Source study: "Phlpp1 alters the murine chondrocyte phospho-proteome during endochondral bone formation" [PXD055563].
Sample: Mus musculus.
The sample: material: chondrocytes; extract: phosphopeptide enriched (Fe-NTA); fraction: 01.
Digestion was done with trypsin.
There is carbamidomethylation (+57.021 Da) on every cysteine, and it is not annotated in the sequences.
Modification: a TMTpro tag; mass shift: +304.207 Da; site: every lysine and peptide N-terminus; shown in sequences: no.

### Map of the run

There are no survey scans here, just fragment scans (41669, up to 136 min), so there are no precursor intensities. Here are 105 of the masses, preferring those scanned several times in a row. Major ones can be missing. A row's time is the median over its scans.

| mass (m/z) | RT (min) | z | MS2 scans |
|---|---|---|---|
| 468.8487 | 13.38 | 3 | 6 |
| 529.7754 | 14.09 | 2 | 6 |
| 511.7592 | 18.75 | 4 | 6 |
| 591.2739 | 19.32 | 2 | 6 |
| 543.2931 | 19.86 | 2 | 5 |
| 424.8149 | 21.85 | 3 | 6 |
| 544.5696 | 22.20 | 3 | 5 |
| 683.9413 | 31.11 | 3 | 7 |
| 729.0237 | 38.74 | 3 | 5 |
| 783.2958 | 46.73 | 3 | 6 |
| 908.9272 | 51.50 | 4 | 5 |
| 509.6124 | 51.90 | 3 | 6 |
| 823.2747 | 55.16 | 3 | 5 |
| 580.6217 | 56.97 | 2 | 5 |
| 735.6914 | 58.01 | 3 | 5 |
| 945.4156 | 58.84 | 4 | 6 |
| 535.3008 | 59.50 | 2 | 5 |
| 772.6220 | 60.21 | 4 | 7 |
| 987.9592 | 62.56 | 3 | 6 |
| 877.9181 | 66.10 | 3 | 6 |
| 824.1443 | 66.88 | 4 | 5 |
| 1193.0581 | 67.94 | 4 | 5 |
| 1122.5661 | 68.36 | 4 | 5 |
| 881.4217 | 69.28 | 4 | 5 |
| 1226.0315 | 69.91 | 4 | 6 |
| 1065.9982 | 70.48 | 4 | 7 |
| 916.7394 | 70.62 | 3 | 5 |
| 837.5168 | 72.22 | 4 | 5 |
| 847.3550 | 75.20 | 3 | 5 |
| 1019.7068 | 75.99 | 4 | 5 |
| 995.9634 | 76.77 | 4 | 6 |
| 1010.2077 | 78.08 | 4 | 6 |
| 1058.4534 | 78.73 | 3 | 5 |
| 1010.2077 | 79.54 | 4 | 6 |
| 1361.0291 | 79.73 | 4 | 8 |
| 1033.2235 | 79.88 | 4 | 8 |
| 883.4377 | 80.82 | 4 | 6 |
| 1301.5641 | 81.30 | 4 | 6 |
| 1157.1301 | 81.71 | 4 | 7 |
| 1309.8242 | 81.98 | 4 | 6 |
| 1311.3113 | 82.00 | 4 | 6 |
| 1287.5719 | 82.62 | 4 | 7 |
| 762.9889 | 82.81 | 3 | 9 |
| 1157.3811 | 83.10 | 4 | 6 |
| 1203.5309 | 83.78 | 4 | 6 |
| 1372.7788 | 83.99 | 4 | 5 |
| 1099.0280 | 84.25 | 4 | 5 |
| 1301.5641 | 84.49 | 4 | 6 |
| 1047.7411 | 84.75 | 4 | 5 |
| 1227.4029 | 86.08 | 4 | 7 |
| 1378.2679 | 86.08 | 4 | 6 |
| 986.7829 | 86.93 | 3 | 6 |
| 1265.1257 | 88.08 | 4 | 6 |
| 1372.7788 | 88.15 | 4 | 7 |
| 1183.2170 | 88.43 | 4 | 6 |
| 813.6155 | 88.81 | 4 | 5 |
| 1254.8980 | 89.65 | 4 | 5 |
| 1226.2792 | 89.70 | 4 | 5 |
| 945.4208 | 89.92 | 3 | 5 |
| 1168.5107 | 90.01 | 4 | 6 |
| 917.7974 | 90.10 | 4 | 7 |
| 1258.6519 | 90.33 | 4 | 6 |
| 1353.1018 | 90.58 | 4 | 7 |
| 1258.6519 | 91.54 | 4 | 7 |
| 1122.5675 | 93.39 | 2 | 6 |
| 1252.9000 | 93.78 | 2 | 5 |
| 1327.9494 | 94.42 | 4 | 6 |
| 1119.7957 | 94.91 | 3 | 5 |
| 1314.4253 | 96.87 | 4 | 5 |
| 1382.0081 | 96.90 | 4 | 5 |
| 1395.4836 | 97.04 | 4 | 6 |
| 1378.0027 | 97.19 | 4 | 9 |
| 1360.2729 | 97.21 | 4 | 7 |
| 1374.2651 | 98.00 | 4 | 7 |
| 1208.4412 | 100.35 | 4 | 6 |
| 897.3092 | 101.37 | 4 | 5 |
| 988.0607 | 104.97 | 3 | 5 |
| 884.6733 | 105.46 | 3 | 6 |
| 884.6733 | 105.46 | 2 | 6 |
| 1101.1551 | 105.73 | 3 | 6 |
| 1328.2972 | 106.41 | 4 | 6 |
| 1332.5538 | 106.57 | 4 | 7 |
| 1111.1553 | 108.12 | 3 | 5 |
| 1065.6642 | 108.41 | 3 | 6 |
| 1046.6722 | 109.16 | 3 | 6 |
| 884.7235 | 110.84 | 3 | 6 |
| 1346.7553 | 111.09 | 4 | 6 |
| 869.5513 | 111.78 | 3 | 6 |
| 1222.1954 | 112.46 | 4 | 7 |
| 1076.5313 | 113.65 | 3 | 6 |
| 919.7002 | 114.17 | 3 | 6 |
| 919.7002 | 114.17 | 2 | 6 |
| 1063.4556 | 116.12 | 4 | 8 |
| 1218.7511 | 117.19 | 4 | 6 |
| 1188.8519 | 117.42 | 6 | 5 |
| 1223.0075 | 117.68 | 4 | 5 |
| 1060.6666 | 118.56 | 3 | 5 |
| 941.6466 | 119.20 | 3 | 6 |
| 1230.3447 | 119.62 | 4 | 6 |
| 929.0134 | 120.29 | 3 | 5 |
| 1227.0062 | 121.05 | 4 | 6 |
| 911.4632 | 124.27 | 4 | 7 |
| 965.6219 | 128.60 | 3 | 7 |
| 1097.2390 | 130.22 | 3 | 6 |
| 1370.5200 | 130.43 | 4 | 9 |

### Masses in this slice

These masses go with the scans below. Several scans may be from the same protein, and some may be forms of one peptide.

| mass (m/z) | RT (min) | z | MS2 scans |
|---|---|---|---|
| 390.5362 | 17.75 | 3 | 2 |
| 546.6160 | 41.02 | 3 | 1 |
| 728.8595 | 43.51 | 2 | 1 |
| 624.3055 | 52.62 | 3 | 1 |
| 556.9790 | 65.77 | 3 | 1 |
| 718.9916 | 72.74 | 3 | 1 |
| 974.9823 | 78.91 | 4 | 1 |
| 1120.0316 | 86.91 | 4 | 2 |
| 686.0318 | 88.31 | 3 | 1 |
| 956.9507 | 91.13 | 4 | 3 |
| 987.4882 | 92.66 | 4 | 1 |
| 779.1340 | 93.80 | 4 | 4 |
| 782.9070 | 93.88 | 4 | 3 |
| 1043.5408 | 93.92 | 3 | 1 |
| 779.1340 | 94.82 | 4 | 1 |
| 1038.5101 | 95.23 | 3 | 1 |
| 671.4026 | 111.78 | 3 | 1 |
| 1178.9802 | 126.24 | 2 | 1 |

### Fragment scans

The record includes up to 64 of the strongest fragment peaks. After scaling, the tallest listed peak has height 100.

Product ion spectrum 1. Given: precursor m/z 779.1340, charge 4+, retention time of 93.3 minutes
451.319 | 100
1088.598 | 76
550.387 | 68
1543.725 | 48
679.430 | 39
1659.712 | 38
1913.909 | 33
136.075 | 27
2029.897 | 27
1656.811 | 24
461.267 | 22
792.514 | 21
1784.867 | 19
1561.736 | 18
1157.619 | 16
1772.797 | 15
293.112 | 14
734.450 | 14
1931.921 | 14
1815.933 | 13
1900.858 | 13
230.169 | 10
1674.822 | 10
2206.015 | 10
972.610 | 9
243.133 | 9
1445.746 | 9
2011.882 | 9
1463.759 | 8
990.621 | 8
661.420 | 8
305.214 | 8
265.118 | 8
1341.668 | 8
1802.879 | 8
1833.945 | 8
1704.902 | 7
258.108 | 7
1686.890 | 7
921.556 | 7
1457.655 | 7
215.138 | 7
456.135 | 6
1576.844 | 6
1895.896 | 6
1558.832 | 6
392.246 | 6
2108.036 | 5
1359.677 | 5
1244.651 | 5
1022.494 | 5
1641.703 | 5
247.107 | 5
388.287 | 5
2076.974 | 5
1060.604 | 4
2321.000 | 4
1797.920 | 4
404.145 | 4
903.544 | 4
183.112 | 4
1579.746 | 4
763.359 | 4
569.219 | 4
Interpreted peaks:
- 451.319: y1+ +K
- 550.387: y2+ +V
- 679.430: y3+ +E
- 792.514: y4+ +L
- 921.556: y5+ +E
- 392.246: b1+ +S
- 1088.598: b4+ +S[Phospho]PK
- 1457.655: b7+ +S[Phospho]SD
- 1659.712: b9+ +SD
- 1772.797: b10+ +L
- 1900.858: b11+ +Q
- 2029.897: b12+ +E
- 661.420: y3-H2O+
- 903.544: y5-H2O+
- 461.267: b2-H3PO4+
- 990.621: b4-H3PO4+
- 1157.619: b5-H3PO4+
- 1244.651: b6-H3PO4+
- 1359.677: b7-H3PO4+
- 1561.736: b9-H3PO4+
- 1641.703: b9-H2O+
- 1674.822: b10-H3PO4+
- 1802.879: b11-H3PO4+
- 1931.921: b12-H3PO4+
- 2011.882: b12-H2O+
- 1060.604: a4+
- 215.138: EL-CO internal
- 243.133: EL internal
- 258.108: QE internal
- 265.118: EY-CO internal
- 293.112: EY internal
- 136.075: immonium Y
- 305.214: intact tag
Call: SS[Phospho]PKS[Phospho]SDSDLQEYELEVK, probability 0.85; or SS[Phospho]PKSS[Phospho]DSDLQEYELEVK, probability 0.15
From: Fibronectin type III domain-containing protein 3B (Fndc3b, Q6NWW9)

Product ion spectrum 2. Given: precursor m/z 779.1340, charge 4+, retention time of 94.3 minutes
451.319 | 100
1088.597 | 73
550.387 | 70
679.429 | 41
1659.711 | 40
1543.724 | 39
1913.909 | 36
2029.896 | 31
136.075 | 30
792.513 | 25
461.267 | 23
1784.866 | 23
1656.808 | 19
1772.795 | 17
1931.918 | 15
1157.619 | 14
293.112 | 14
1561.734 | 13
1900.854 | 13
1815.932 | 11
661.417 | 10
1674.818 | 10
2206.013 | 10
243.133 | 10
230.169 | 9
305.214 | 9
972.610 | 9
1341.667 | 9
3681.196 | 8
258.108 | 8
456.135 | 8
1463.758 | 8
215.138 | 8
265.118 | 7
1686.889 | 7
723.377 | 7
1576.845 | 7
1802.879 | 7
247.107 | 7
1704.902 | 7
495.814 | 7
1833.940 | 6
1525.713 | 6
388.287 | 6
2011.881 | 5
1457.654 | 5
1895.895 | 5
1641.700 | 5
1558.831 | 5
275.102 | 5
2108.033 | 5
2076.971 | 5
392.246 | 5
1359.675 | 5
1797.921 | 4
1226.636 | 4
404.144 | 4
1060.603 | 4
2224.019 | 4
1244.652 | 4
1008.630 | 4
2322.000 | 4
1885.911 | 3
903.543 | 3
The same precursor as scan 1. Recurring here: scan 1's b9+, b10+, b11+, b12+, y1+, y2+, y3+ and y4+.
Interpreted peaks:
- 451.319: y1+ +K
- 550.387: y2+ +V
- 679.429: y3+ +E
- 792.513: y4+ +L
- 392.246: b1+ +S
- 1088.597: b4+ +S[Phospho]PK
- 1457.654: b7+ +S[Phospho]SD
- 1659.711: b9+ +SD
- 1772.795: b10+ +L
- 1900.854: b11+ +Q
- 2029.896: b12+ +E
- 2322.000: b14+ +YE
- 661.417: y3-H2O+
- 903.543: y5-H2O+
- 461.267: b2-H3PO4+
- 495.814: b4-H3PO4++
- 1157.619: b5-H3PO4+
- 1244.652: b6-H3PO4+
- 1359.675: b7-H3PO4+
- 1561.734: b9-H3PO4+
- 1641.700: b9-H2O+
- 1674.818: b10-H3PO4+
- 1802.879: b11-H3PO4+
- 1931.918: b12-H3PO4+
- 2011.881: b12-H2O+
- 2224.019: b14-H3PO4+
- 1060.603: a4+
- 215.138: EL-CO internal
- 243.133: EL internal
- 258.108: QE internal
- 265.118: EY-CO internal
- 275.102: EY-H2O internal
- 293.112: EY internal
- 136.075: immonium Y
- 305.214: intact tag
Call: SS[Phospho]PKS[Phospho]SDSDLQEYELEVK, probability 0.80; or SS[Phospho]PKSS[Phospho]DSDLQEYELEVK, probability 0.20
From: Fibronectin type III domain-containing protein 3B (Fndc3b, Q6NWW9)

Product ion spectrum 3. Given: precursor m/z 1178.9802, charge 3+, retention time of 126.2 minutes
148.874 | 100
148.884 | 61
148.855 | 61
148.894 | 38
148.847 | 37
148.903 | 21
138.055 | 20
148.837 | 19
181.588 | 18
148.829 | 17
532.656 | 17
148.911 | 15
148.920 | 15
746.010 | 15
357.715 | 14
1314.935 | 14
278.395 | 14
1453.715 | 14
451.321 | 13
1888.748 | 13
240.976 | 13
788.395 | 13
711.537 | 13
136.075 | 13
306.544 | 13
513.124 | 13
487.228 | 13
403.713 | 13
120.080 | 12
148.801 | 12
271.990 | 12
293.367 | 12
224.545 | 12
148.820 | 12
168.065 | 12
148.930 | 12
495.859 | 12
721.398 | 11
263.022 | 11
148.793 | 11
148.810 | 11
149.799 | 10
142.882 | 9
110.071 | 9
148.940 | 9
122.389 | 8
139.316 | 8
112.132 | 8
Interpreted peaks: no assignments
Call: unidentified

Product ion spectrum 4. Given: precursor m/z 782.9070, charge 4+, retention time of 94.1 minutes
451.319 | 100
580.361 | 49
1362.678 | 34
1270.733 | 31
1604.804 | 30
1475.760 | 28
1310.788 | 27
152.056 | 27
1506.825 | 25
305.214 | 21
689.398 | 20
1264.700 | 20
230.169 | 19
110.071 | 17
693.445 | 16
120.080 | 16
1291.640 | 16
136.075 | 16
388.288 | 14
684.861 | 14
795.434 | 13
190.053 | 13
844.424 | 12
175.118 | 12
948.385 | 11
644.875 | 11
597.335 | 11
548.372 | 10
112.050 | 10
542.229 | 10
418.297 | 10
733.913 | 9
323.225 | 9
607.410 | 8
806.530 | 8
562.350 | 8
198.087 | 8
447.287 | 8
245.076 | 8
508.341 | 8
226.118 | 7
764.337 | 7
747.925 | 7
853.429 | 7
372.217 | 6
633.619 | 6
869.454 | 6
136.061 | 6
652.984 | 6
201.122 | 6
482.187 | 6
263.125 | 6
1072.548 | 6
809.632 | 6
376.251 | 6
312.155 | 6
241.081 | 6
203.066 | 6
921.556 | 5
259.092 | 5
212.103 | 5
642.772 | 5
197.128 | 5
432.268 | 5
Interpreted peaks:
- 451.319: y1+ +K
- 580.361: y2+ +E
- 693.445: y3+ +L
- 806.530: y4+ +L
- 921.556: y5+ +D
- 1291.640: b5+
- 1362.678: b6+ +A
- 1475.760: b7+ +L
- 1604.804: b8+ +E
- 853.429: b9++ +T
- 562.350: y2-H2O+
- 597.335: b5-H3PO4++
- 1264.700: b6-H3PO4+
- 689.398: b7-H3PO4++
- 1506.825: b8-H3PO4+
- 844.424: b9-H2O++
- 203.066: SD internal
- 241.081: EE-H2O internal
- 259.092: EE internal
- 305.214: intact tag
Call: KS[Phospho]EEEALETEGTGASDLLEK, probability 0.99
From: Zinc finger protein 496 (Znf496, Q5SXI5)

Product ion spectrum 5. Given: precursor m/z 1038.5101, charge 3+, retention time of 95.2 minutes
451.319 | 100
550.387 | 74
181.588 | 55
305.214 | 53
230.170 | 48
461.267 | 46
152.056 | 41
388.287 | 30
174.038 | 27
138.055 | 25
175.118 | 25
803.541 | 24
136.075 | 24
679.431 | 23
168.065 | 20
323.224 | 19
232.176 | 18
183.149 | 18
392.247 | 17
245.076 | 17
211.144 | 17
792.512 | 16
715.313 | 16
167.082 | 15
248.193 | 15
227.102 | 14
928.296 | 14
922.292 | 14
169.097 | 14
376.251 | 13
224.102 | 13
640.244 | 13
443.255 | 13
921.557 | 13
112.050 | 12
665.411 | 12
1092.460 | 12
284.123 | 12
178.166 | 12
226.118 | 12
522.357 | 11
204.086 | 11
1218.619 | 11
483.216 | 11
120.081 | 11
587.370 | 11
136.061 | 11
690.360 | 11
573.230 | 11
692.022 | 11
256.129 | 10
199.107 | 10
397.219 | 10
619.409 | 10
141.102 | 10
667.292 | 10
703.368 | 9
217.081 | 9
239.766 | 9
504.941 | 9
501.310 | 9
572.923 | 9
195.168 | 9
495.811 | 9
Interpreted peaks:
- 451.319: y1+ +K
- 550.387: y2+ +V
- 679.431: y3+ +E
- 792.512: y4+ +L
- 921.557: y5+ +E
- 392.247: b1+ +S
- 461.267: b2-H3PO4+
- 495.811: b4-H3PO4++
- 136.075: immonium Y
- 305.214: intact tag
Call: SS[Phospho]PKSS[Phospho]DSDLQEYELEVK, probability 0.25; or SS[Phospho]PKSSDS[Phospho]DLQEYELEVK, probability 0.25; or SS[Phospho]PKS[Phospho]SDSDLQEYELEVK, probability 0.20; or SS[Phospho]PKSSDSDLQEY[Phospho]ELEVK, probability 0.15; or anything else, probability 0.15
From: Fibronectin type III domain-containing protein 3B (Fndc3b, Q6NWW9)

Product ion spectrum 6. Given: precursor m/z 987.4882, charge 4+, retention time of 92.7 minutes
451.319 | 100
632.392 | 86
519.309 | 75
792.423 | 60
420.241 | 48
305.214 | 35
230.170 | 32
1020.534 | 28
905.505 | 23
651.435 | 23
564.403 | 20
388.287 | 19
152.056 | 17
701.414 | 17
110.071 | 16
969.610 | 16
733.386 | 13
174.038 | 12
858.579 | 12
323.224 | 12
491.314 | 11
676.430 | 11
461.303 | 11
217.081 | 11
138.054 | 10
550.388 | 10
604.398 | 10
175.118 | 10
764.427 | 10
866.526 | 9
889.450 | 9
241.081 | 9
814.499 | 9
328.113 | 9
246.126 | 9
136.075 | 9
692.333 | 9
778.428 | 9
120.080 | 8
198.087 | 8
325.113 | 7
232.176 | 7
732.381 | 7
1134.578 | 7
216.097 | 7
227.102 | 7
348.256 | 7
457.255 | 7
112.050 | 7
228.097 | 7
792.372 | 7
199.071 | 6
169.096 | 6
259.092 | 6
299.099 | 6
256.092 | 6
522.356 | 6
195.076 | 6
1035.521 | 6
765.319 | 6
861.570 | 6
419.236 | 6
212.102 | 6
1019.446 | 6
Interpreted peaks:
- 451.319: y1+ +K
- 564.403: y2+ +L
- 651.435: y3+ +S
- 866.526: y5+ +SQ
- 420.241: b1+ +D
- 519.309: b2+ +V
- 632.392: b3+ +I
- 792.423: b4+ +C
- 905.505: b5+ +I
- 1020.534: b6+ +D
- 1134.578: b7+ +N
- 491.314: a2+
- 604.398: a3+
- 764.427: a4+
- 198.087: SQ-H2O internal
- 199.071: SE-H2O internal
- 216.097: SQ internal
- 217.081: SE internal
- 241.081: EE-H2O internal
- 259.092: EE internal
- 778.428: TEKD internal
- 305.214: intact tag
Call: DVICIDNDS[Phospho]ASEELTEKDTQESQSLK, probability 0.35; or DVICIDNDSAS[Phospho]EELTEKDTQESQSLK, probability 0.25; or DVICIDNDSASEELTEKDT[Phospho]QESQSLK, probability 0.15; or DVICIDNDSASEELT[Phospho]EKDTQESQSLK, probability 0.10; or anything else, probability 0.15
From: RecQ-like DNA helicase BLM (Blm, O88700)

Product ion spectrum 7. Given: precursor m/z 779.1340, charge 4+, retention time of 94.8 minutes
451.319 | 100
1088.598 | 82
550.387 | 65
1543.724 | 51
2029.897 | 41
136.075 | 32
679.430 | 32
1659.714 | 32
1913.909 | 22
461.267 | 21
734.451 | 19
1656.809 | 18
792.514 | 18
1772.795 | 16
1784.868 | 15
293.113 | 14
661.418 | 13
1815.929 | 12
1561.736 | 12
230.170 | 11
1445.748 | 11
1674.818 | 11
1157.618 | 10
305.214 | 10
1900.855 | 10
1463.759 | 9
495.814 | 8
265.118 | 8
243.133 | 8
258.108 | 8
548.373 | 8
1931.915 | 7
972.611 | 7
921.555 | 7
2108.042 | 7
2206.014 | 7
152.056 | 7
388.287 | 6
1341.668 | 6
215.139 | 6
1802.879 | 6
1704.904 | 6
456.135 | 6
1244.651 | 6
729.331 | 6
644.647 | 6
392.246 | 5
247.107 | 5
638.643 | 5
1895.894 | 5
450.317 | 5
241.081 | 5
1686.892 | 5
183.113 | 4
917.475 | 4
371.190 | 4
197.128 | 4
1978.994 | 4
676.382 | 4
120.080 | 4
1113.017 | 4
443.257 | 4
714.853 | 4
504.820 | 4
The same precursor as scan 1, but 2 min later. Shared peaks include scan 1's b10+, b11+, b12+, y1+, y2+, y3+, y4+ and y5+.
Interpreted peaks:
- 451.319: y1+ +K
- 550.387: y2+ +V
- 679.430: y3+ +E
- 792.514: y4+ +L
- 921.555: y5+ +E
- 392.246: b1+ +S
- 1088.598: b4+ +S[Phospho]PK
- 729.331: b7++ +S[Phospho]SD
- 1659.714: b9+ +SD
- 1772.795: b10+ +L
- 1900.855: b11+ +Q
- 2029.897: b12+ +E
- 661.418: y3-H2O+
- 461.267: b2-H3PO4+
- 495.814: b4-H3PO4++
- 1157.618: b5-H3PO4+
- 1244.651: b6-H3PO4+
- 1561.736: b9-H3PO4+
- 1674.818: b10-H3PO4+
- 1802.879: b11-H3PO4+
- 1931.915: b12-H3PO4+
- 215.139: EL-CO internal
- 243.133: EL internal
- 258.108: QE internal
- 265.118: EY-CO internal
- 293.113: EY internal
- 371.190: LQE internal
- 136.075: immonium Y
- 305.214: intact tag
Call: SS[Phospho]PKS[Phospho]SDSDLQEYELEVK, probability 0.70; or SS[Phospho]PKSS[Phospho]DSDLQEYELEVK, probability 0.25
From: Fibronectin type III domain-containing protein 3B (Fndc3b, Q6NWW9)

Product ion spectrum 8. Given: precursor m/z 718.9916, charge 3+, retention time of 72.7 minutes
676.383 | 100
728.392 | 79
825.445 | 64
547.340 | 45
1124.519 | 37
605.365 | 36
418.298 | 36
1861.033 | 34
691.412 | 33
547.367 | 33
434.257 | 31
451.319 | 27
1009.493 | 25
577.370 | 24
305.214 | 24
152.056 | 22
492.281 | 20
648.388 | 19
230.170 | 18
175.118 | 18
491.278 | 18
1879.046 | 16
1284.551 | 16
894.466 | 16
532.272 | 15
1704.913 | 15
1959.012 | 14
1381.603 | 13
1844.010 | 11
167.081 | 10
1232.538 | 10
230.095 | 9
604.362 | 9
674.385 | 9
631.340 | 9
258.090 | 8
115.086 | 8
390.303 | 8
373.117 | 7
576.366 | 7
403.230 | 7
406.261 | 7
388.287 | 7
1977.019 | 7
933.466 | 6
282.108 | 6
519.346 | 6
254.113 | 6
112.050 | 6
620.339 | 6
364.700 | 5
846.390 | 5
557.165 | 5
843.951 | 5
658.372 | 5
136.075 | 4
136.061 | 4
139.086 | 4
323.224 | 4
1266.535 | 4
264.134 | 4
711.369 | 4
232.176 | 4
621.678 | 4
Interpreted peaks:
- 175.118: y1+ +R
- 403.230: y3+ +EV
- 532.272: y4+ +E
- 631.340: y5+ +V
- 728.392: y6+ +P
- 364.700: y6++
- 825.445: y7+ +P
- 418.298: b1+ +L
- 547.340: b2+ +E
- 676.383: b3+ +E
- 933.466: b5+ +PC
- 711.369: y6-NH3+
- 894.466: y8-H3PO4+
- 1009.493: y9-H3PO4+
- 1124.519: y10-H3PO4+
- 1284.551: y11-H3PO4+
- 1381.603: y12-H3PO4+
- 658.372: b3-H2O+
- 1232.538: b8-H3PO4+
- 390.303: a1+
- 519.346: a2+
- 648.388: a3+
- 230.095: PC-CO internal
- 258.090: PC internal
- 373.117: PCD internal
- 305.214: intact tag
Call: LEEPCDDS[Phospho]PPVEEVR, probability 0.99
From: ETS domain-containing protein Elk-3 (Elk3, P41971)

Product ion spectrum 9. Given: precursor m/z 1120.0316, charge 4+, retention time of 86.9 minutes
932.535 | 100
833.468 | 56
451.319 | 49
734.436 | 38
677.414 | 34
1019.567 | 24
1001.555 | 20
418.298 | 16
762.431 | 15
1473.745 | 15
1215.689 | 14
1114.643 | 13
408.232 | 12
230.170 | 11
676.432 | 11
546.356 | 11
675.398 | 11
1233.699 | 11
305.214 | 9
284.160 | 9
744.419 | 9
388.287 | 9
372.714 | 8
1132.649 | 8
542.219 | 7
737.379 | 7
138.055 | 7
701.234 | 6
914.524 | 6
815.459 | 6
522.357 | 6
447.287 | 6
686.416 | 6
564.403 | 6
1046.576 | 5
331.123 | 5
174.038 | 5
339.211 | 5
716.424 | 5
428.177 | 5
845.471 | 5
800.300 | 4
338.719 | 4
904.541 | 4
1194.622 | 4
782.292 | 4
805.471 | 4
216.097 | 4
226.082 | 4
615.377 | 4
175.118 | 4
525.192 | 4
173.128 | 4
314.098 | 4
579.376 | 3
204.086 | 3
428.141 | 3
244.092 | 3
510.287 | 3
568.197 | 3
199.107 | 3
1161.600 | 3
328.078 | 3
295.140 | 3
Interpreted peaks:
- 451.319: y1+ +K
- 677.414: y3+ +PE
- 339.211: y3++
- 734.436: y4+ +G
- 1046.576: y7+ +NPT
- 1161.600: y8+ +D
- 1473.745: y11+ +PSQ
- 737.379: y11++
- 418.298: b1+ +L
- 546.356: b2+ +Q
- 675.398: b3+ +E
- 762.431: b4+ +S
- 833.468: b5+ +A
- 932.535: b6+ +V
- 1019.567: b7+ +S
- 1132.649: b8+ +L
- 1233.699: b9+ +T
- 716.424: y4-H2O+
- 744.419: b4-H2O+
- 815.459: b5-H2O+
- 914.524: b6-H2O+
- 1001.555: b7-H2O+
- 1114.643: b8-H2O+
- 1215.689: b9-H2O+
- 805.471: a5+
- 904.541: a6+
- 199.107: PT internal
- 216.097: SQ internal
- 244.092: QD internal
- 331.123: DSQ internal
- 428.177: PSQD internal
- 542.219: PSQDN internal
- 305.214: intact tag
Call: LQESAVSLTVASDDSQDVESGASNQT[Phospho]PSQDNPTGPEK, probability 0.25; or LQESAVSLTVASDDSQDVESGAS[Phospho]NQTPSQDNPTGPEK, probability 0.15; or LQESAVSLTVASDDS[Phospho]QDVESGASNQTPSQDNPTGPEK, probability 0.15; or LQESAVSLTVASDDSQDVES[Phospho]GASNQTPSQDNPTGPEK, probability 0.15; or anything else, probability 0.30
From: Selenocysteine insertion sequence-binding protein 2 (Secisbp2, Q3U1C4), if the peptide is right

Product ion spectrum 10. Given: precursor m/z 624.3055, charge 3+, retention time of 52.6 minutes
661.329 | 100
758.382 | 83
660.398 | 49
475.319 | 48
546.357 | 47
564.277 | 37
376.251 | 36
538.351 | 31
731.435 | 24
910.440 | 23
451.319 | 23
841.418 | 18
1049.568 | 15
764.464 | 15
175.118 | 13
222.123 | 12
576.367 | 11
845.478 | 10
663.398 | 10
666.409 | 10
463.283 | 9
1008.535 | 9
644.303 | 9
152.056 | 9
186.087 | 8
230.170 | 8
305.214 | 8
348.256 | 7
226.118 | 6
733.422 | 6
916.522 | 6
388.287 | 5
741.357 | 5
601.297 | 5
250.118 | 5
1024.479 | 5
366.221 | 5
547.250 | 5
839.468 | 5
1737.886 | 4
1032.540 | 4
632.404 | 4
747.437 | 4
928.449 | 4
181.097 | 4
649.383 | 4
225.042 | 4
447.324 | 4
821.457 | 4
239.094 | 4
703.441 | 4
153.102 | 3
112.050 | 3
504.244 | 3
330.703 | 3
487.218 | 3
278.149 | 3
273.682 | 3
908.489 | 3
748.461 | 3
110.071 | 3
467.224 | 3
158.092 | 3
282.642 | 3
Interpreted peaks:
- 175.118: y1+ +R
- 467.224: y3+ +YE
- 564.277: y4+ +P
- 282.642: y4++
- 661.329: y5+ +P
- 758.382: y6+ +P
- 376.251: b1+ +A
- 475.319: b2+ +V
- 546.357: b3+ +A
- 660.398: b4+ +N
- 731.435: b5+ +A
- 845.478: b6+ +N
- 158.092: y1-NH3+
- 547.250: y4-NH3+
- 644.303: y5-NH3+
- 741.357: y6-NH3+
- 841.418: y7-H3PO4+
- 928.449: y8-H3PO4+
- 348.256: a1+
- 447.324: a2+
- 632.404: a4+
- 703.441: a5+
- 186.087: AN internal
- 487.218: PPYE internal
- 305.214: intact tag
Call: AVANANST[Phospho]PPPYER, probability 0.95
From: RNA-binding protein 14 (Rbm14, Q8C2Q3)

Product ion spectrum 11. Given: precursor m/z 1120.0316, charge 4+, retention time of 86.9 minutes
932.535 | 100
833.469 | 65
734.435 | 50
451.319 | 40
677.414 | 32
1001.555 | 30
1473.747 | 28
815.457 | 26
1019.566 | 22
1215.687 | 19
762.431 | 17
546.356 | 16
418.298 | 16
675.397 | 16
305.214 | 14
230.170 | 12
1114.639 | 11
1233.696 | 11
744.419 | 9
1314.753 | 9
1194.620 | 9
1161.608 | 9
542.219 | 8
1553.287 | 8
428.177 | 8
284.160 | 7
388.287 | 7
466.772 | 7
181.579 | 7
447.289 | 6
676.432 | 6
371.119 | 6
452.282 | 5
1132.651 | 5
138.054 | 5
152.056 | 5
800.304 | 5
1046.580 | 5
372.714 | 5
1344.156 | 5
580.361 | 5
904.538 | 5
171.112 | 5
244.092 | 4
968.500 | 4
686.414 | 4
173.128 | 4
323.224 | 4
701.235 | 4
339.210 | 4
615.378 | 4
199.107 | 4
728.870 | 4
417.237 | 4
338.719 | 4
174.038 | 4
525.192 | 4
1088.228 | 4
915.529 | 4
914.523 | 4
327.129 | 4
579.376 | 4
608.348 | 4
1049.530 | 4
Interpreted peaks:
- 451.319: y1+ +K
- 580.361: y2+ +E
- 677.414: y3+ +P
- 339.210: y3++
- 734.435: y4+ +G
- 466.772: y6++ +PT
- 1046.580: y7+ +N
- 1161.608: y8+ +D
- 1473.747: y11+ +PSQ
- 418.298: b1+ +L
- 546.356: b2+ +Q
- 675.397: b3+ +E
- 762.431: b4+ +S
- 833.469: b5+ +A
- 932.535: b6+ +V
- 1019.566: b7+ +S
- 1132.651: b8+ +L
- 1233.696: b9+ +T
- 728.870: y11-NH3++
- 744.419: b4-H2O+
- 815.457: b5-H2O+
- 914.523: b6-H2O+
- 1001.555: b7-H2O+
- 1114.639: b8-H2O+
- 1215.687: b9-H2O+
- 1314.753: b10-H2O+
- 904.538: a6+
- 171.112: AV internal
- 199.107: PT internal
- 244.092: QD internal
- 327.129: DNP internal
- 428.177: PSQD internal
- 542.219: PSQDN internal
- 305.214: intact tag
- 915.529: b6-H2O+ M+1
Call: LQESAVSLTVASDDSQDVESGASNQT[Phospho]PSQDNPTGPEK, probability 0.30; or LQESAVSLTVASDDSQDVESGAS[Phospho]NQTPSQDNPTGPEK, probability 0.15; or LQESAVSLTVASDDSQDVES[Phospho]GASNQTPSQDNPTGPEK, probability 0.15; or LQESAVSLTVAS[Phospho]DDSQDVESGASNQTPSQDNPTGPEK, probability 0.10; or anything else, probability 0.30
From: Selenocysteine insertion sequence-binding protein 2 (Secisbp2, Q3U1C4), if the peptide is right

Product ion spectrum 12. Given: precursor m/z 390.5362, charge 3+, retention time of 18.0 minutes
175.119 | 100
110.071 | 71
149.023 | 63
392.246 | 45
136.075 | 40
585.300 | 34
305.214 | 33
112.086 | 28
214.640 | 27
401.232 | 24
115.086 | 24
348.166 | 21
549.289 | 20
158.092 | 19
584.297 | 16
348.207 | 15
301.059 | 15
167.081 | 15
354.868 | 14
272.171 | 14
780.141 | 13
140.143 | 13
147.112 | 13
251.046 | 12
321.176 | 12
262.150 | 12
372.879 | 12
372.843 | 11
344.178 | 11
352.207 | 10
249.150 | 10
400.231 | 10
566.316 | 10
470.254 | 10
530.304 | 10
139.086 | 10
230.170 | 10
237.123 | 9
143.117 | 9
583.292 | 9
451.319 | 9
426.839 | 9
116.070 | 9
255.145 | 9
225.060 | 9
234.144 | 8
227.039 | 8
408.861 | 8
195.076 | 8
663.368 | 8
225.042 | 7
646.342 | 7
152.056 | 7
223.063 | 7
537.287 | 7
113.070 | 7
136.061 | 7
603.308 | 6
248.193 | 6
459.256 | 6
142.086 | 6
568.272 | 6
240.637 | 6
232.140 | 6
Interpreted peaks: no assignments
Call: no confident match

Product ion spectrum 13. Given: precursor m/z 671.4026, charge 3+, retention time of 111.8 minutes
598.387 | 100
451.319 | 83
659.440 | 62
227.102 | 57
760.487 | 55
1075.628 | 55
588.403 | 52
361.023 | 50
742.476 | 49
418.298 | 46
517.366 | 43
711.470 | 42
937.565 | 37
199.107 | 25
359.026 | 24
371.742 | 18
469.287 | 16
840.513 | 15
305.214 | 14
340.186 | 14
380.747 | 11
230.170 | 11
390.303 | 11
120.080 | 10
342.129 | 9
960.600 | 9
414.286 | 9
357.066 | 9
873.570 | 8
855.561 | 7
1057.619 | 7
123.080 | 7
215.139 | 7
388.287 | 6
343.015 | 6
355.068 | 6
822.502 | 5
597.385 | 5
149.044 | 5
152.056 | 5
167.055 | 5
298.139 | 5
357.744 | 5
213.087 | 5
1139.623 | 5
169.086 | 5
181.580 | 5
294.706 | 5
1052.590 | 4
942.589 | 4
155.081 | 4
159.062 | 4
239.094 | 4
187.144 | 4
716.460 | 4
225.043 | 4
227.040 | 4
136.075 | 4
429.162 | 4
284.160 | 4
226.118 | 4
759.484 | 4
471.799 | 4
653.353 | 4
Interpreted peaks:
- 451.319: y1+ +K
- 598.387: y2+ +F
- 711.470: y3+ +L
- 840.513: y4+ +E
- 937.565: y5+ +P
- 469.287: y5++
- 1052.590: y6+ +D
- 1139.623: y7+ +S
- 418.298: b1+ +I
- 517.366: b2+ +V
- 588.403: b3+ +A
- 659.440: b4+ +A
- 760.487: b5+ +T
- 873.570: b6+ +L
- 960.600: b7+ +S
- 1075.628: b8+ +D
- 822.502: y4-H2O+
- 742.476: b5-H2O+
- 855.561: b6-H2O+
- 942.589: b7-H2O+
- 1057.619: b8-H2O+
- 390.303: a1+
- 187.144: TL-CO internal
- 199.107: PE-CO internal
- 213.087: DP internal
- 215.139: TL internal
- 227.102: PE internal
- 340.186: PEL internal
- 342.129: DPE internal
- 429.162: SDPE internal
- 120.080: immonium F
- 305.214: intact tag
Call: IVAATLSDPELFK, probability 0.99
From: Aspartate aminotransferase, cytoplasmic (Got1, P05201)

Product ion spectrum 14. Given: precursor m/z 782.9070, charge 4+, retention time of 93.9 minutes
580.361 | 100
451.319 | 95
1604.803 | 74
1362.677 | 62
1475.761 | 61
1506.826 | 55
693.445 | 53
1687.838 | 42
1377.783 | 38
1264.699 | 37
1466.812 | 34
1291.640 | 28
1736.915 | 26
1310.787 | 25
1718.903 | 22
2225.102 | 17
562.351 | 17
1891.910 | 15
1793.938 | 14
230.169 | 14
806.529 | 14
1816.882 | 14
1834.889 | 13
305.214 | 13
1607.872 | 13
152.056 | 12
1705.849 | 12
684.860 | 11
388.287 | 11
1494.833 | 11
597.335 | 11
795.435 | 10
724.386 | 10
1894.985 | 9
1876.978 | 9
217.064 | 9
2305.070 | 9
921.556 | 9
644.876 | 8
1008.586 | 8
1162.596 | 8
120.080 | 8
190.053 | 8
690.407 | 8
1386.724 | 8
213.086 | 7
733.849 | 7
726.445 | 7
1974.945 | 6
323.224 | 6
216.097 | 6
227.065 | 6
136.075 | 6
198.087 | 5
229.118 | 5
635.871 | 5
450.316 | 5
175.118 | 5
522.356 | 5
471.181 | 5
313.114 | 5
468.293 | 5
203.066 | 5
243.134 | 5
The same precursor as scan 4 and at about the same time. The peaks in common include that scan's b6+, b7+, b8+, y1+, y2+, y3+, y4+ and y5+.
Interpreted peaks:
- 451.319: y1+ +K
- 580.361: y2+ +E
- 693.445: y3+ +L
- 806.529: y4+ +L
- 921.556: y5+ +D
- 1008.586: y6+ +S
- 2225.102: y18+
- 1162.596: b4+
- 1291.640: b5+ +E
- 1362.677: b6+ +A
- 1475.761: b7+ +L
- 1604.803: b8+ +E
- 1705.849: b9+ +T
- 1834.889: b10+ +E
- 1891.910: b11+ +G
- 562.351: y2-H2O+
- 468.293: b3-H3PO4++
- 597.335: b5-H3PO4++
- 1264.699: b6-H3PO4+
- 1377.783: b7-H3PO4+
- 1506.826: b8-H3PO4+
- 1607.872: b9-H3PO4+
- 1687.838: b9-H2O+
- 1736.915: b10-H3PO4+
- 1816.882: b10-H2O+
- 1793.938: b11-H3PO4+
- 1894.985: b12-H3PO4+
- 1974.945: b12-H2O+
- 2305.070: b16-H2O+
- 198.087: GTG-H2O internal
- 203.066: SD internal
- 216.097: GTG internal
- 229.118: DL internal
- 243.134: LE internal
- 305.214: intact tag
Call: KS[Phospho]EEEALETEGTGASDLLEK, probability 0.99
From: Zinc finger protein 496 (Znf496, Q5SXI5)

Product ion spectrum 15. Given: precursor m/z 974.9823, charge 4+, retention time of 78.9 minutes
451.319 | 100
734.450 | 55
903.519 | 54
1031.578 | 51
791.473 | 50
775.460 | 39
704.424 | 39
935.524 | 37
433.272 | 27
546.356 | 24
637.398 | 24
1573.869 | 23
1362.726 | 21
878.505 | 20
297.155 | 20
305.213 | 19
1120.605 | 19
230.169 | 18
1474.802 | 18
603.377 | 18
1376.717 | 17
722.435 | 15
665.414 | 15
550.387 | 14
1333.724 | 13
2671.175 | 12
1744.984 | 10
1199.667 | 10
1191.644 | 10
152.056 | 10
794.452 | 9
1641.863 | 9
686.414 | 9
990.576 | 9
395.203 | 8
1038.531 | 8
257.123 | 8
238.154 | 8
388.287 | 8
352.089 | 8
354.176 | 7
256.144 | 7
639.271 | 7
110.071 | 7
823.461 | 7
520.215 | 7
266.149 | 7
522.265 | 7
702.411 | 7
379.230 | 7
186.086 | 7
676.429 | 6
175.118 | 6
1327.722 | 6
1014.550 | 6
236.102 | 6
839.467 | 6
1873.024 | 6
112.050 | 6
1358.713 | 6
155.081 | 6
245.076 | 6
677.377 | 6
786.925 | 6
Interpreted peaks:
- 451.319: y1+ +K
- 637.398: y2+ +W
- 734.450: y3+ +P
- 791.473: y4+ +G
- 878.505: y5+ +S
- 935.524: y6+ +G
- 1120.605: y8+ +GQ
- 1191.644: y9+ +A
- 1376.717: y12+ +GGA
- 786.925: y14++ +PV
- 433.272: b1+ +Q
- 546.356: b2+ +L
- 603.377: b3+ +G
- 704.424: b4+ +T
- 775.460: b5+ +A
- 903.519: b6+ +Q
- 1031.578: b8+ +AG
- 1199.667: b10+ +PA
- 1327.722: b11+ +Q
- 1358.713: y12-H2O+
- 1641.863: y15-H3PO4+
- 686.414: b4-H2O+
- 1014.550: b8-NH3+
- 676.429: a4+
- 155.081: GP internal
- 186.086: GQ internal
- 257.123: QQ internal
- 297.155: PAQ internal
- 352.089: PSS[Phospho] internal
- 354.176: QQP internal
- 305.213: intact tag
Call: QLGTAQAGPAQSTSDQQPSS[Phospho]PVGGAAGQGSGPWK, probability 0.65; or QLGTAQAGPAQS[Phospho]TSDQQPSSPVGGAAGQGSGPWK, probability 0.10; or QLGTAQAGPAQSTS[Phospho]DQQPSSPVGGAAGQGSGPWK, probability 0.10; or QLGTAQAGPAQSTSDQQPS[Phospho]SPVGGAAGQGSGPWK, probability 0.05
From: Pleckstrin homology domain-containing family M member 1 (Plekhm1, Q7TSI1)

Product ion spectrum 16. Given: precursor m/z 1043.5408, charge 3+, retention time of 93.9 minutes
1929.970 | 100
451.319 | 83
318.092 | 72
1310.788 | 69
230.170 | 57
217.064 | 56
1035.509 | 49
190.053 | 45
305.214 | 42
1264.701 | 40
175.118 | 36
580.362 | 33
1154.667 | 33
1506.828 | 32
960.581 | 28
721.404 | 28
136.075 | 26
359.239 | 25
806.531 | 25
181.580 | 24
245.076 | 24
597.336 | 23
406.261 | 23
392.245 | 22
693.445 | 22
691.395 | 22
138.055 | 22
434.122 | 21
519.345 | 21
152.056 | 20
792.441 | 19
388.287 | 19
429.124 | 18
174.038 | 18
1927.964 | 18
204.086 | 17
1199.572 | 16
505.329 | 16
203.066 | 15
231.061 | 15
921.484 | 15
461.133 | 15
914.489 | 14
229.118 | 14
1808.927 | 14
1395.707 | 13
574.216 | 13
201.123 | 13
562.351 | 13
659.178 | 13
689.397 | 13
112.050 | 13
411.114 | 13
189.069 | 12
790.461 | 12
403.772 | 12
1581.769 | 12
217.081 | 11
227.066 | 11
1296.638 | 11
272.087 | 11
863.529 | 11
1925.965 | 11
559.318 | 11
Same neutral mass as scan 4, in a different charge state and at about the same time. Recurring here: scan 4's y1+, y2+, y3+ and y4+.
Interpreted peaks:
- 451.319: y1+ +K
- 580.362: y2+ +E
- 693.445: y3+ +L
- 806.531: y4+ +L
- 403.772: y4++
- 562.351: y2-H2O+
- 597.336: b5-H3PO4++
- 1264.701: b6-H3PO4+
- 689.397: b7-H3PO4++
- 1506.828: b8-H3PO4+
- 305.214: intact tag
Call: KS[Phospho]EEEALETEGTGASDLLEK, probability 0.90
From: Zinc finger protein 496 (Znf496, Q5SXI5)

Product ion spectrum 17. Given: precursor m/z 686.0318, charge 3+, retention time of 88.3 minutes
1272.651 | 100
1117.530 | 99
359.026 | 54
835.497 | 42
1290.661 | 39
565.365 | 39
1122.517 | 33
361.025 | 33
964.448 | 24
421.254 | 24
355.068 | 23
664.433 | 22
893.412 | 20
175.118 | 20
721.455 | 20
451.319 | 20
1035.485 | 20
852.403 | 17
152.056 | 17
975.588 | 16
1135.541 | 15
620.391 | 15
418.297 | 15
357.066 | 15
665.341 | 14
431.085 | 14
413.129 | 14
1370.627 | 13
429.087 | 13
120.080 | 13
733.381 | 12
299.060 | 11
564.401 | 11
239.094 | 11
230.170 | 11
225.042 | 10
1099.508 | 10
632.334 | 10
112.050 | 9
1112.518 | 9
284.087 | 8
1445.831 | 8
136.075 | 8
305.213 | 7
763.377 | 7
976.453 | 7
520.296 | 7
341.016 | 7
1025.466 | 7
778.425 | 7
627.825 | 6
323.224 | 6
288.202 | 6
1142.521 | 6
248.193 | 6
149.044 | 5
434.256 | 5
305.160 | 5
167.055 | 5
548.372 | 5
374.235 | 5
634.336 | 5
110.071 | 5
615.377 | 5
Interpreted peaks:
- 175.118: y1+ +R
- 288.202: y2+ +L
- 632.334: y5+ +SQE
- 733.381: y6+ +T
- 893.412: y7+ +C
- 964.448: y8+ +A
- 1035.485: y9+ +A
- 1122.517: y10+ +S
- 418.297: b1+ +I
- 565.365: b2+ +F
- 664.433: b3+ +V
- 721.455: b4+ +G
- 835.497: b5+ +N
- 120.080: immonium F
- 305.213: intact tag
Call: IFVGNVSAACTSQELR, probability 0.99
From: RNA-binding protein 14 (Rbm14, Q8C2Q3)

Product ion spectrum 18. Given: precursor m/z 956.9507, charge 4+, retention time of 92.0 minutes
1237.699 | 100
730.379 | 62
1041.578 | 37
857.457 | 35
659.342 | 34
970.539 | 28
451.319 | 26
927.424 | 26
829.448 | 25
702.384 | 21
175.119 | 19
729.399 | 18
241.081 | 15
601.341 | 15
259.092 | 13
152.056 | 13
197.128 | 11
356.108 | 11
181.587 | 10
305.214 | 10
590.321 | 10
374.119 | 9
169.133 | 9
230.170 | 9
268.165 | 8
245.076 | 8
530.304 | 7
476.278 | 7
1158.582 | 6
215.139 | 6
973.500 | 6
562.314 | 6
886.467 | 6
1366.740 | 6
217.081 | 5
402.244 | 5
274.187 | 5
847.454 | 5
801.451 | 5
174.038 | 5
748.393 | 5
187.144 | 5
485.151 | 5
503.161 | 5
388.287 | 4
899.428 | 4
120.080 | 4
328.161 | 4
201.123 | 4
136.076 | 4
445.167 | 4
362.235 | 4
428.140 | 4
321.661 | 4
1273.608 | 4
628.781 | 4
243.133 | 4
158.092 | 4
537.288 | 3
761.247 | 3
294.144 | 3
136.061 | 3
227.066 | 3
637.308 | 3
Interpreted peaks:
- 175.119: y1+ +R
- 274.187: y2+ +V
- 402.244: y3+ +Q
- 530.304: y4+ +Q
- 601.341: y5+ +A
- 729.399: y6+ +Q
- 857.457: y7+ +Q
- 970.539: y8+ +L
- 1041.578: y9+ +A
- 1237.699: y11+ +PV
- 1366.740: y12+ +E
- 748.393: y13++ +E
- 362.235: b1+ +G
- 476.278: b2+ +N
- 590.321: b3+ +N
- 927.424: b6+ +S[Phospho]AV
- 158.092: y1-NH3+
- 562.314: y10-NH3++
- 659.342: b4-H3PO4+
- 730.379: b5-H3PO4+
- 829.448: b6-H3PO4+
- 886.467: b7-H3PO4+
- 973.500: b8-H3PO4+
- 1158.582: b10-H3PO4+
- 1273.608: b11-H3PO4+
- 899.428: a6+
- 169.133: PV-CO internal
- 187.144: LT-CO internal
- 197.128: PV internal
- 215.139: LT internal
- 217.081: ED-CO internal
- 227.066: ED-H2O internal
- 241.081: EE-H2O internal
- 243.133: IE internal
- 245.076: ED internal
- 259.092: EE internal
- 268.165: PVA internal
- 328.161: QQA internal
- 356.108: EED-H2O internal
- 374.119: EED internal
- 503.161: EEDE internal
- 305.214: intact tag
Call: GNNS[Phospho]AVGSNADLTIEEDEEEEPVALQQAQQVR, probability 0.95
From: Caveolae-associated protein 2 (Cavin2, Q63918)

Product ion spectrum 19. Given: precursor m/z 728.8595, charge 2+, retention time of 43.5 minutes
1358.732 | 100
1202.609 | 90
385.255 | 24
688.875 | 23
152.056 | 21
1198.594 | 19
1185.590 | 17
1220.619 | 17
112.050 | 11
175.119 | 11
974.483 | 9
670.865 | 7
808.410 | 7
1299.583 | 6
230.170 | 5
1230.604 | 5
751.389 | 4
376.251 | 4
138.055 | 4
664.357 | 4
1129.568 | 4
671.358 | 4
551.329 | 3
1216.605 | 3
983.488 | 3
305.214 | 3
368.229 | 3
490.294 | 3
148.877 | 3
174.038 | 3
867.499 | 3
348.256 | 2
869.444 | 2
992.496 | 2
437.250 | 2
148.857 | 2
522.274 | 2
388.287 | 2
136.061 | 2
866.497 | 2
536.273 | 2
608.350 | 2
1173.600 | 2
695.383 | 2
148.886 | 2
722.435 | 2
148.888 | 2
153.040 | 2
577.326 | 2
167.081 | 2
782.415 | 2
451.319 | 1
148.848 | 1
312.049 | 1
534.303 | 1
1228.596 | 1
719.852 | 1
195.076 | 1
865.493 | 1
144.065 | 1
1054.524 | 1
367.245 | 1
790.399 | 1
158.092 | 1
Interpreted peaks:
- 175.119: y1+ +R
- 385.255: y3+ +PL
- 376.251: b1+ +A
- 490.294: b2+ +N
- 577.326: b3+ +S
- 664.357: b4+ +S
- 751.389: b5+ +S
- 808.410: b6+ +G
- 158.092: y1-NH3+
- 367.245: y3-H2O+
- 368.229: y3-NH3+
- 551.329: y5-H3PO4+
- 608.350: y6-H3PO4+
- 695.383: y7-H3PO4+
- 782.415: y8-H3PO4+
- 869.444: y9-H3PO4+
- 983.488: y10-H3PO4+
- 790.399: b6-H2O+
- 974.483: b8-H3PO4+
- 348.256: a1+
- 719.852: precursor-H2O++
- 305.214: intact tag
Call: ANSSSGPS[Phospho]PLR, probability 0.99
From: BEN domain-containing protein 3 (Bend3, Q6PAL0)

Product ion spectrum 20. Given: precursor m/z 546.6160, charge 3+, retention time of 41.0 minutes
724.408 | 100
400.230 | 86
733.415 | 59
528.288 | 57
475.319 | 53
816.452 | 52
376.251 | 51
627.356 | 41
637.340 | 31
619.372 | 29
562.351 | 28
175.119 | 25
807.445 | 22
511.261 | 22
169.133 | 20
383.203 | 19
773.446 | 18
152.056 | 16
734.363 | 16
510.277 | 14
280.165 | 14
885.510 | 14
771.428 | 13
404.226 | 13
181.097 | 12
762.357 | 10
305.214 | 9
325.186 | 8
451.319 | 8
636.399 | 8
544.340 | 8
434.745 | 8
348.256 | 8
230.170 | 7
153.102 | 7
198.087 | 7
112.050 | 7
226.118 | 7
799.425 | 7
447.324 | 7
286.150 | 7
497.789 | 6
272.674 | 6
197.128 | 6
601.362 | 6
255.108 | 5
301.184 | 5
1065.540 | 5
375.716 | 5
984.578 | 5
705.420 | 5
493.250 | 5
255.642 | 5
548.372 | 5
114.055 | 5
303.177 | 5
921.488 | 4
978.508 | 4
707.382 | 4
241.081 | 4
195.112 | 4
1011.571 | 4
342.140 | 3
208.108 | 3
Interpreted peaks:
- 175.119: y1+ +R
- 303.177: y2+ +Q
- 400.230: y3+ +P
- 528.288: y4+ +Q
- 627.356: y5+ +V
- 724.408: y6+ +P
- 376.251: b1+ +A
- 475.319: b2+ +V
- 562.351: b3+ +S
- 619.372: b4+ +G
- 733.415: b5+ +N
- 286.150: y2-NH3+
- 383.203: y3-NH3+
- 510.277: y4-H2O+
- 511.261: y4-NH3+
- 707.382: y6-NH3+
- 807.445: y7-H3PO4+
- 404.226: y7-H3PO4++
- 921.488: y8-H3PO4+
- 978.508: y9-H3PO4+
- 1065.540: y10-H3PO4+
- 544.340: b3-H2O+
- 601.362: b4-H2O+
- 816.452: b6-H3PO4+
- 348.256: a1+
- 447.324: a2+
- 705.420: a5+
- 169.133: PV-CO internal
- 197.128: PV internal
- 226.118: QP internal
- 325.186: PVQ internal
- 305.214: intact tag
Call: AVSGNT[Phospho]PVQPQR, probability 0.99
From: Targeting protein for Xklp2 (Tpx2, A2APB8)

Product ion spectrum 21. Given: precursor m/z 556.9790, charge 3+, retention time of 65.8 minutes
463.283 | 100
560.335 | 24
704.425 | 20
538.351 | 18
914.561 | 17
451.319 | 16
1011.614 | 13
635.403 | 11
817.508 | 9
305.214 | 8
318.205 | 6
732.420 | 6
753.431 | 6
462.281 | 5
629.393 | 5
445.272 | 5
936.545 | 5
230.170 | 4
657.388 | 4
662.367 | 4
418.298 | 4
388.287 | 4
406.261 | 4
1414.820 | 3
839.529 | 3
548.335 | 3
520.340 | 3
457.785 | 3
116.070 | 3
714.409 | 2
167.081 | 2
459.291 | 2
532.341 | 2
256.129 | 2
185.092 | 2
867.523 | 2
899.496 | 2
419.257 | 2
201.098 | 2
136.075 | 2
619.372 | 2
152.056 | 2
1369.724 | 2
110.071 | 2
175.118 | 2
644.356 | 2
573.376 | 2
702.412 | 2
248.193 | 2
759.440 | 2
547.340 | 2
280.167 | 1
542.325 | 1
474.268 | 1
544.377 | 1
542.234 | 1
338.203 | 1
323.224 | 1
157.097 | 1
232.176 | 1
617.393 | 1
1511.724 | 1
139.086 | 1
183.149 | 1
Interpreted peaks:
- 451.319: y1+ +K
- 538.351: y2+ +S
- 635.403: y3+ +P
- 318.205: y3++
- 406.261: b1+ +T
- 463.283: b2+ +G
- 560.335: b3+ +P
- 657.388: b4+ +P
- 867.523: b6+ +PI
- 520.340: y2-H2O+
- 617.393: y3-H2O+
- 704.425: y4-H3PO4+
- 817.508: y5-H3PO4+
- 914.561: y6-H3PO4+
- 457.785: y6-H3PO4++
- 1011.614: y7-H3PO4+
- 445.272: b2-H2O+
- 542.325: b3-H2O+
- 936.545: b7-H3PO4+
- 532.341: a3+
- 629.393: a4+
- 839.529: a6+
- 157.097: PS-CO internal
- 167.081: PS-H2O internal
- 185.092: PS internal
- 305.214: intact tag
Call: TGPPPIS[Phospho]PSK, probability 0.99
From: Transcription cofactor vestigial-like protein 4 (Vgll4, Q80V24)

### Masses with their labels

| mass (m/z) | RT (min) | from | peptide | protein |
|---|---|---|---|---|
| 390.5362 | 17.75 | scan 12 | unlabelled | - |
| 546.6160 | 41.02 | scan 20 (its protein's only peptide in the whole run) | AVSGNT[Phospho]PVQPQR | Tpx2 (rests on one peptide) |
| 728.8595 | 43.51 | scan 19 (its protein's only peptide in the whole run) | ANSSSGPS[Phospho]PLR | Bend3 (rests on one peptide) |
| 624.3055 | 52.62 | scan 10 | AVANANST[Phospho]PPPYER | Rbm14 |
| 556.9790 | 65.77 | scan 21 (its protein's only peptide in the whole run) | TGPPPIS[Phospho]PSK | Vgll4 (rests on one peptide) |
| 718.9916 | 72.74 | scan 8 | LEEPCDDS[Phospho]PPVEEVR | Elk3 |
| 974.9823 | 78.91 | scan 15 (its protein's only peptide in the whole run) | QLGTAQAGPAQSTSDQQPSS[Phospho]PVGGAAGQGSGPWK (site uncertain) | Plekhm1 (rests on one peptide) |
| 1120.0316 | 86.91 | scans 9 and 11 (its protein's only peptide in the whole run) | LQESAVSLTVASDDSQDVESGASNQT[Phospho]PSQDNPTGPEK (only a guess) | Secisbp2, if the peptide is right (rests on one peptide) |
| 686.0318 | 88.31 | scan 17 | IFVGNVSAACTSQELR | Rbm14 |
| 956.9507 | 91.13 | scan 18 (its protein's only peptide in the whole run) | GNNS[Phospho]AVGSNADLTIEEDEEEEPVALQQAQQVR | Cavin2 (rests on one peptide) |
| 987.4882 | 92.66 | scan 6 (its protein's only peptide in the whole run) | DVICIDNDS[Phospho]ASEELTEKDTQESQSLK (site uncertain) | Blm (rests on one peptide) |
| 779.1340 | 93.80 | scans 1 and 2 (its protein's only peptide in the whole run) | SS[Phospho]PKS[Phospho]SDSDLQEYELEVK (site uncertain) | Fndc3b (rests on one peptide) |
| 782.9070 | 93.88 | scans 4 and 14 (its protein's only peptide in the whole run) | KS[Phospho]EEEALETEGTGASDLLEK | Znf496 (rests on one peptide) |
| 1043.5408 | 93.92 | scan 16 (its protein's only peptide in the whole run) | KS[Phospho]EEEALETEGTGASDLLEK | Znf496 (rests on one peptide) |
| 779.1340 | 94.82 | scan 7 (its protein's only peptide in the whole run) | SS[Phospho]PKS[Phospho]SDSDLQEYELEVK (site uncertain) | Fndc3b (rests on one peptide) |
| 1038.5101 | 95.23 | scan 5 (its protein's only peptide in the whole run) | SS[Phospho]PKSS[Phospho]DSDLQEYELEVK (site uncertain) | Fndc3b (rests on one peptide) |
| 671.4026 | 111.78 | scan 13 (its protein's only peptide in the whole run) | IVAATLSDPELFK | Got1 (rests on one peptide) |
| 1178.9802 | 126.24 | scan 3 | unlabelled | - |

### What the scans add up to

- Scans 10 and 17: 2 peptides of RNA-binding protein 14 (Rbm14, Q8C2Q3). These scans cover residues 81-96 and 565-578 of its 669 residues.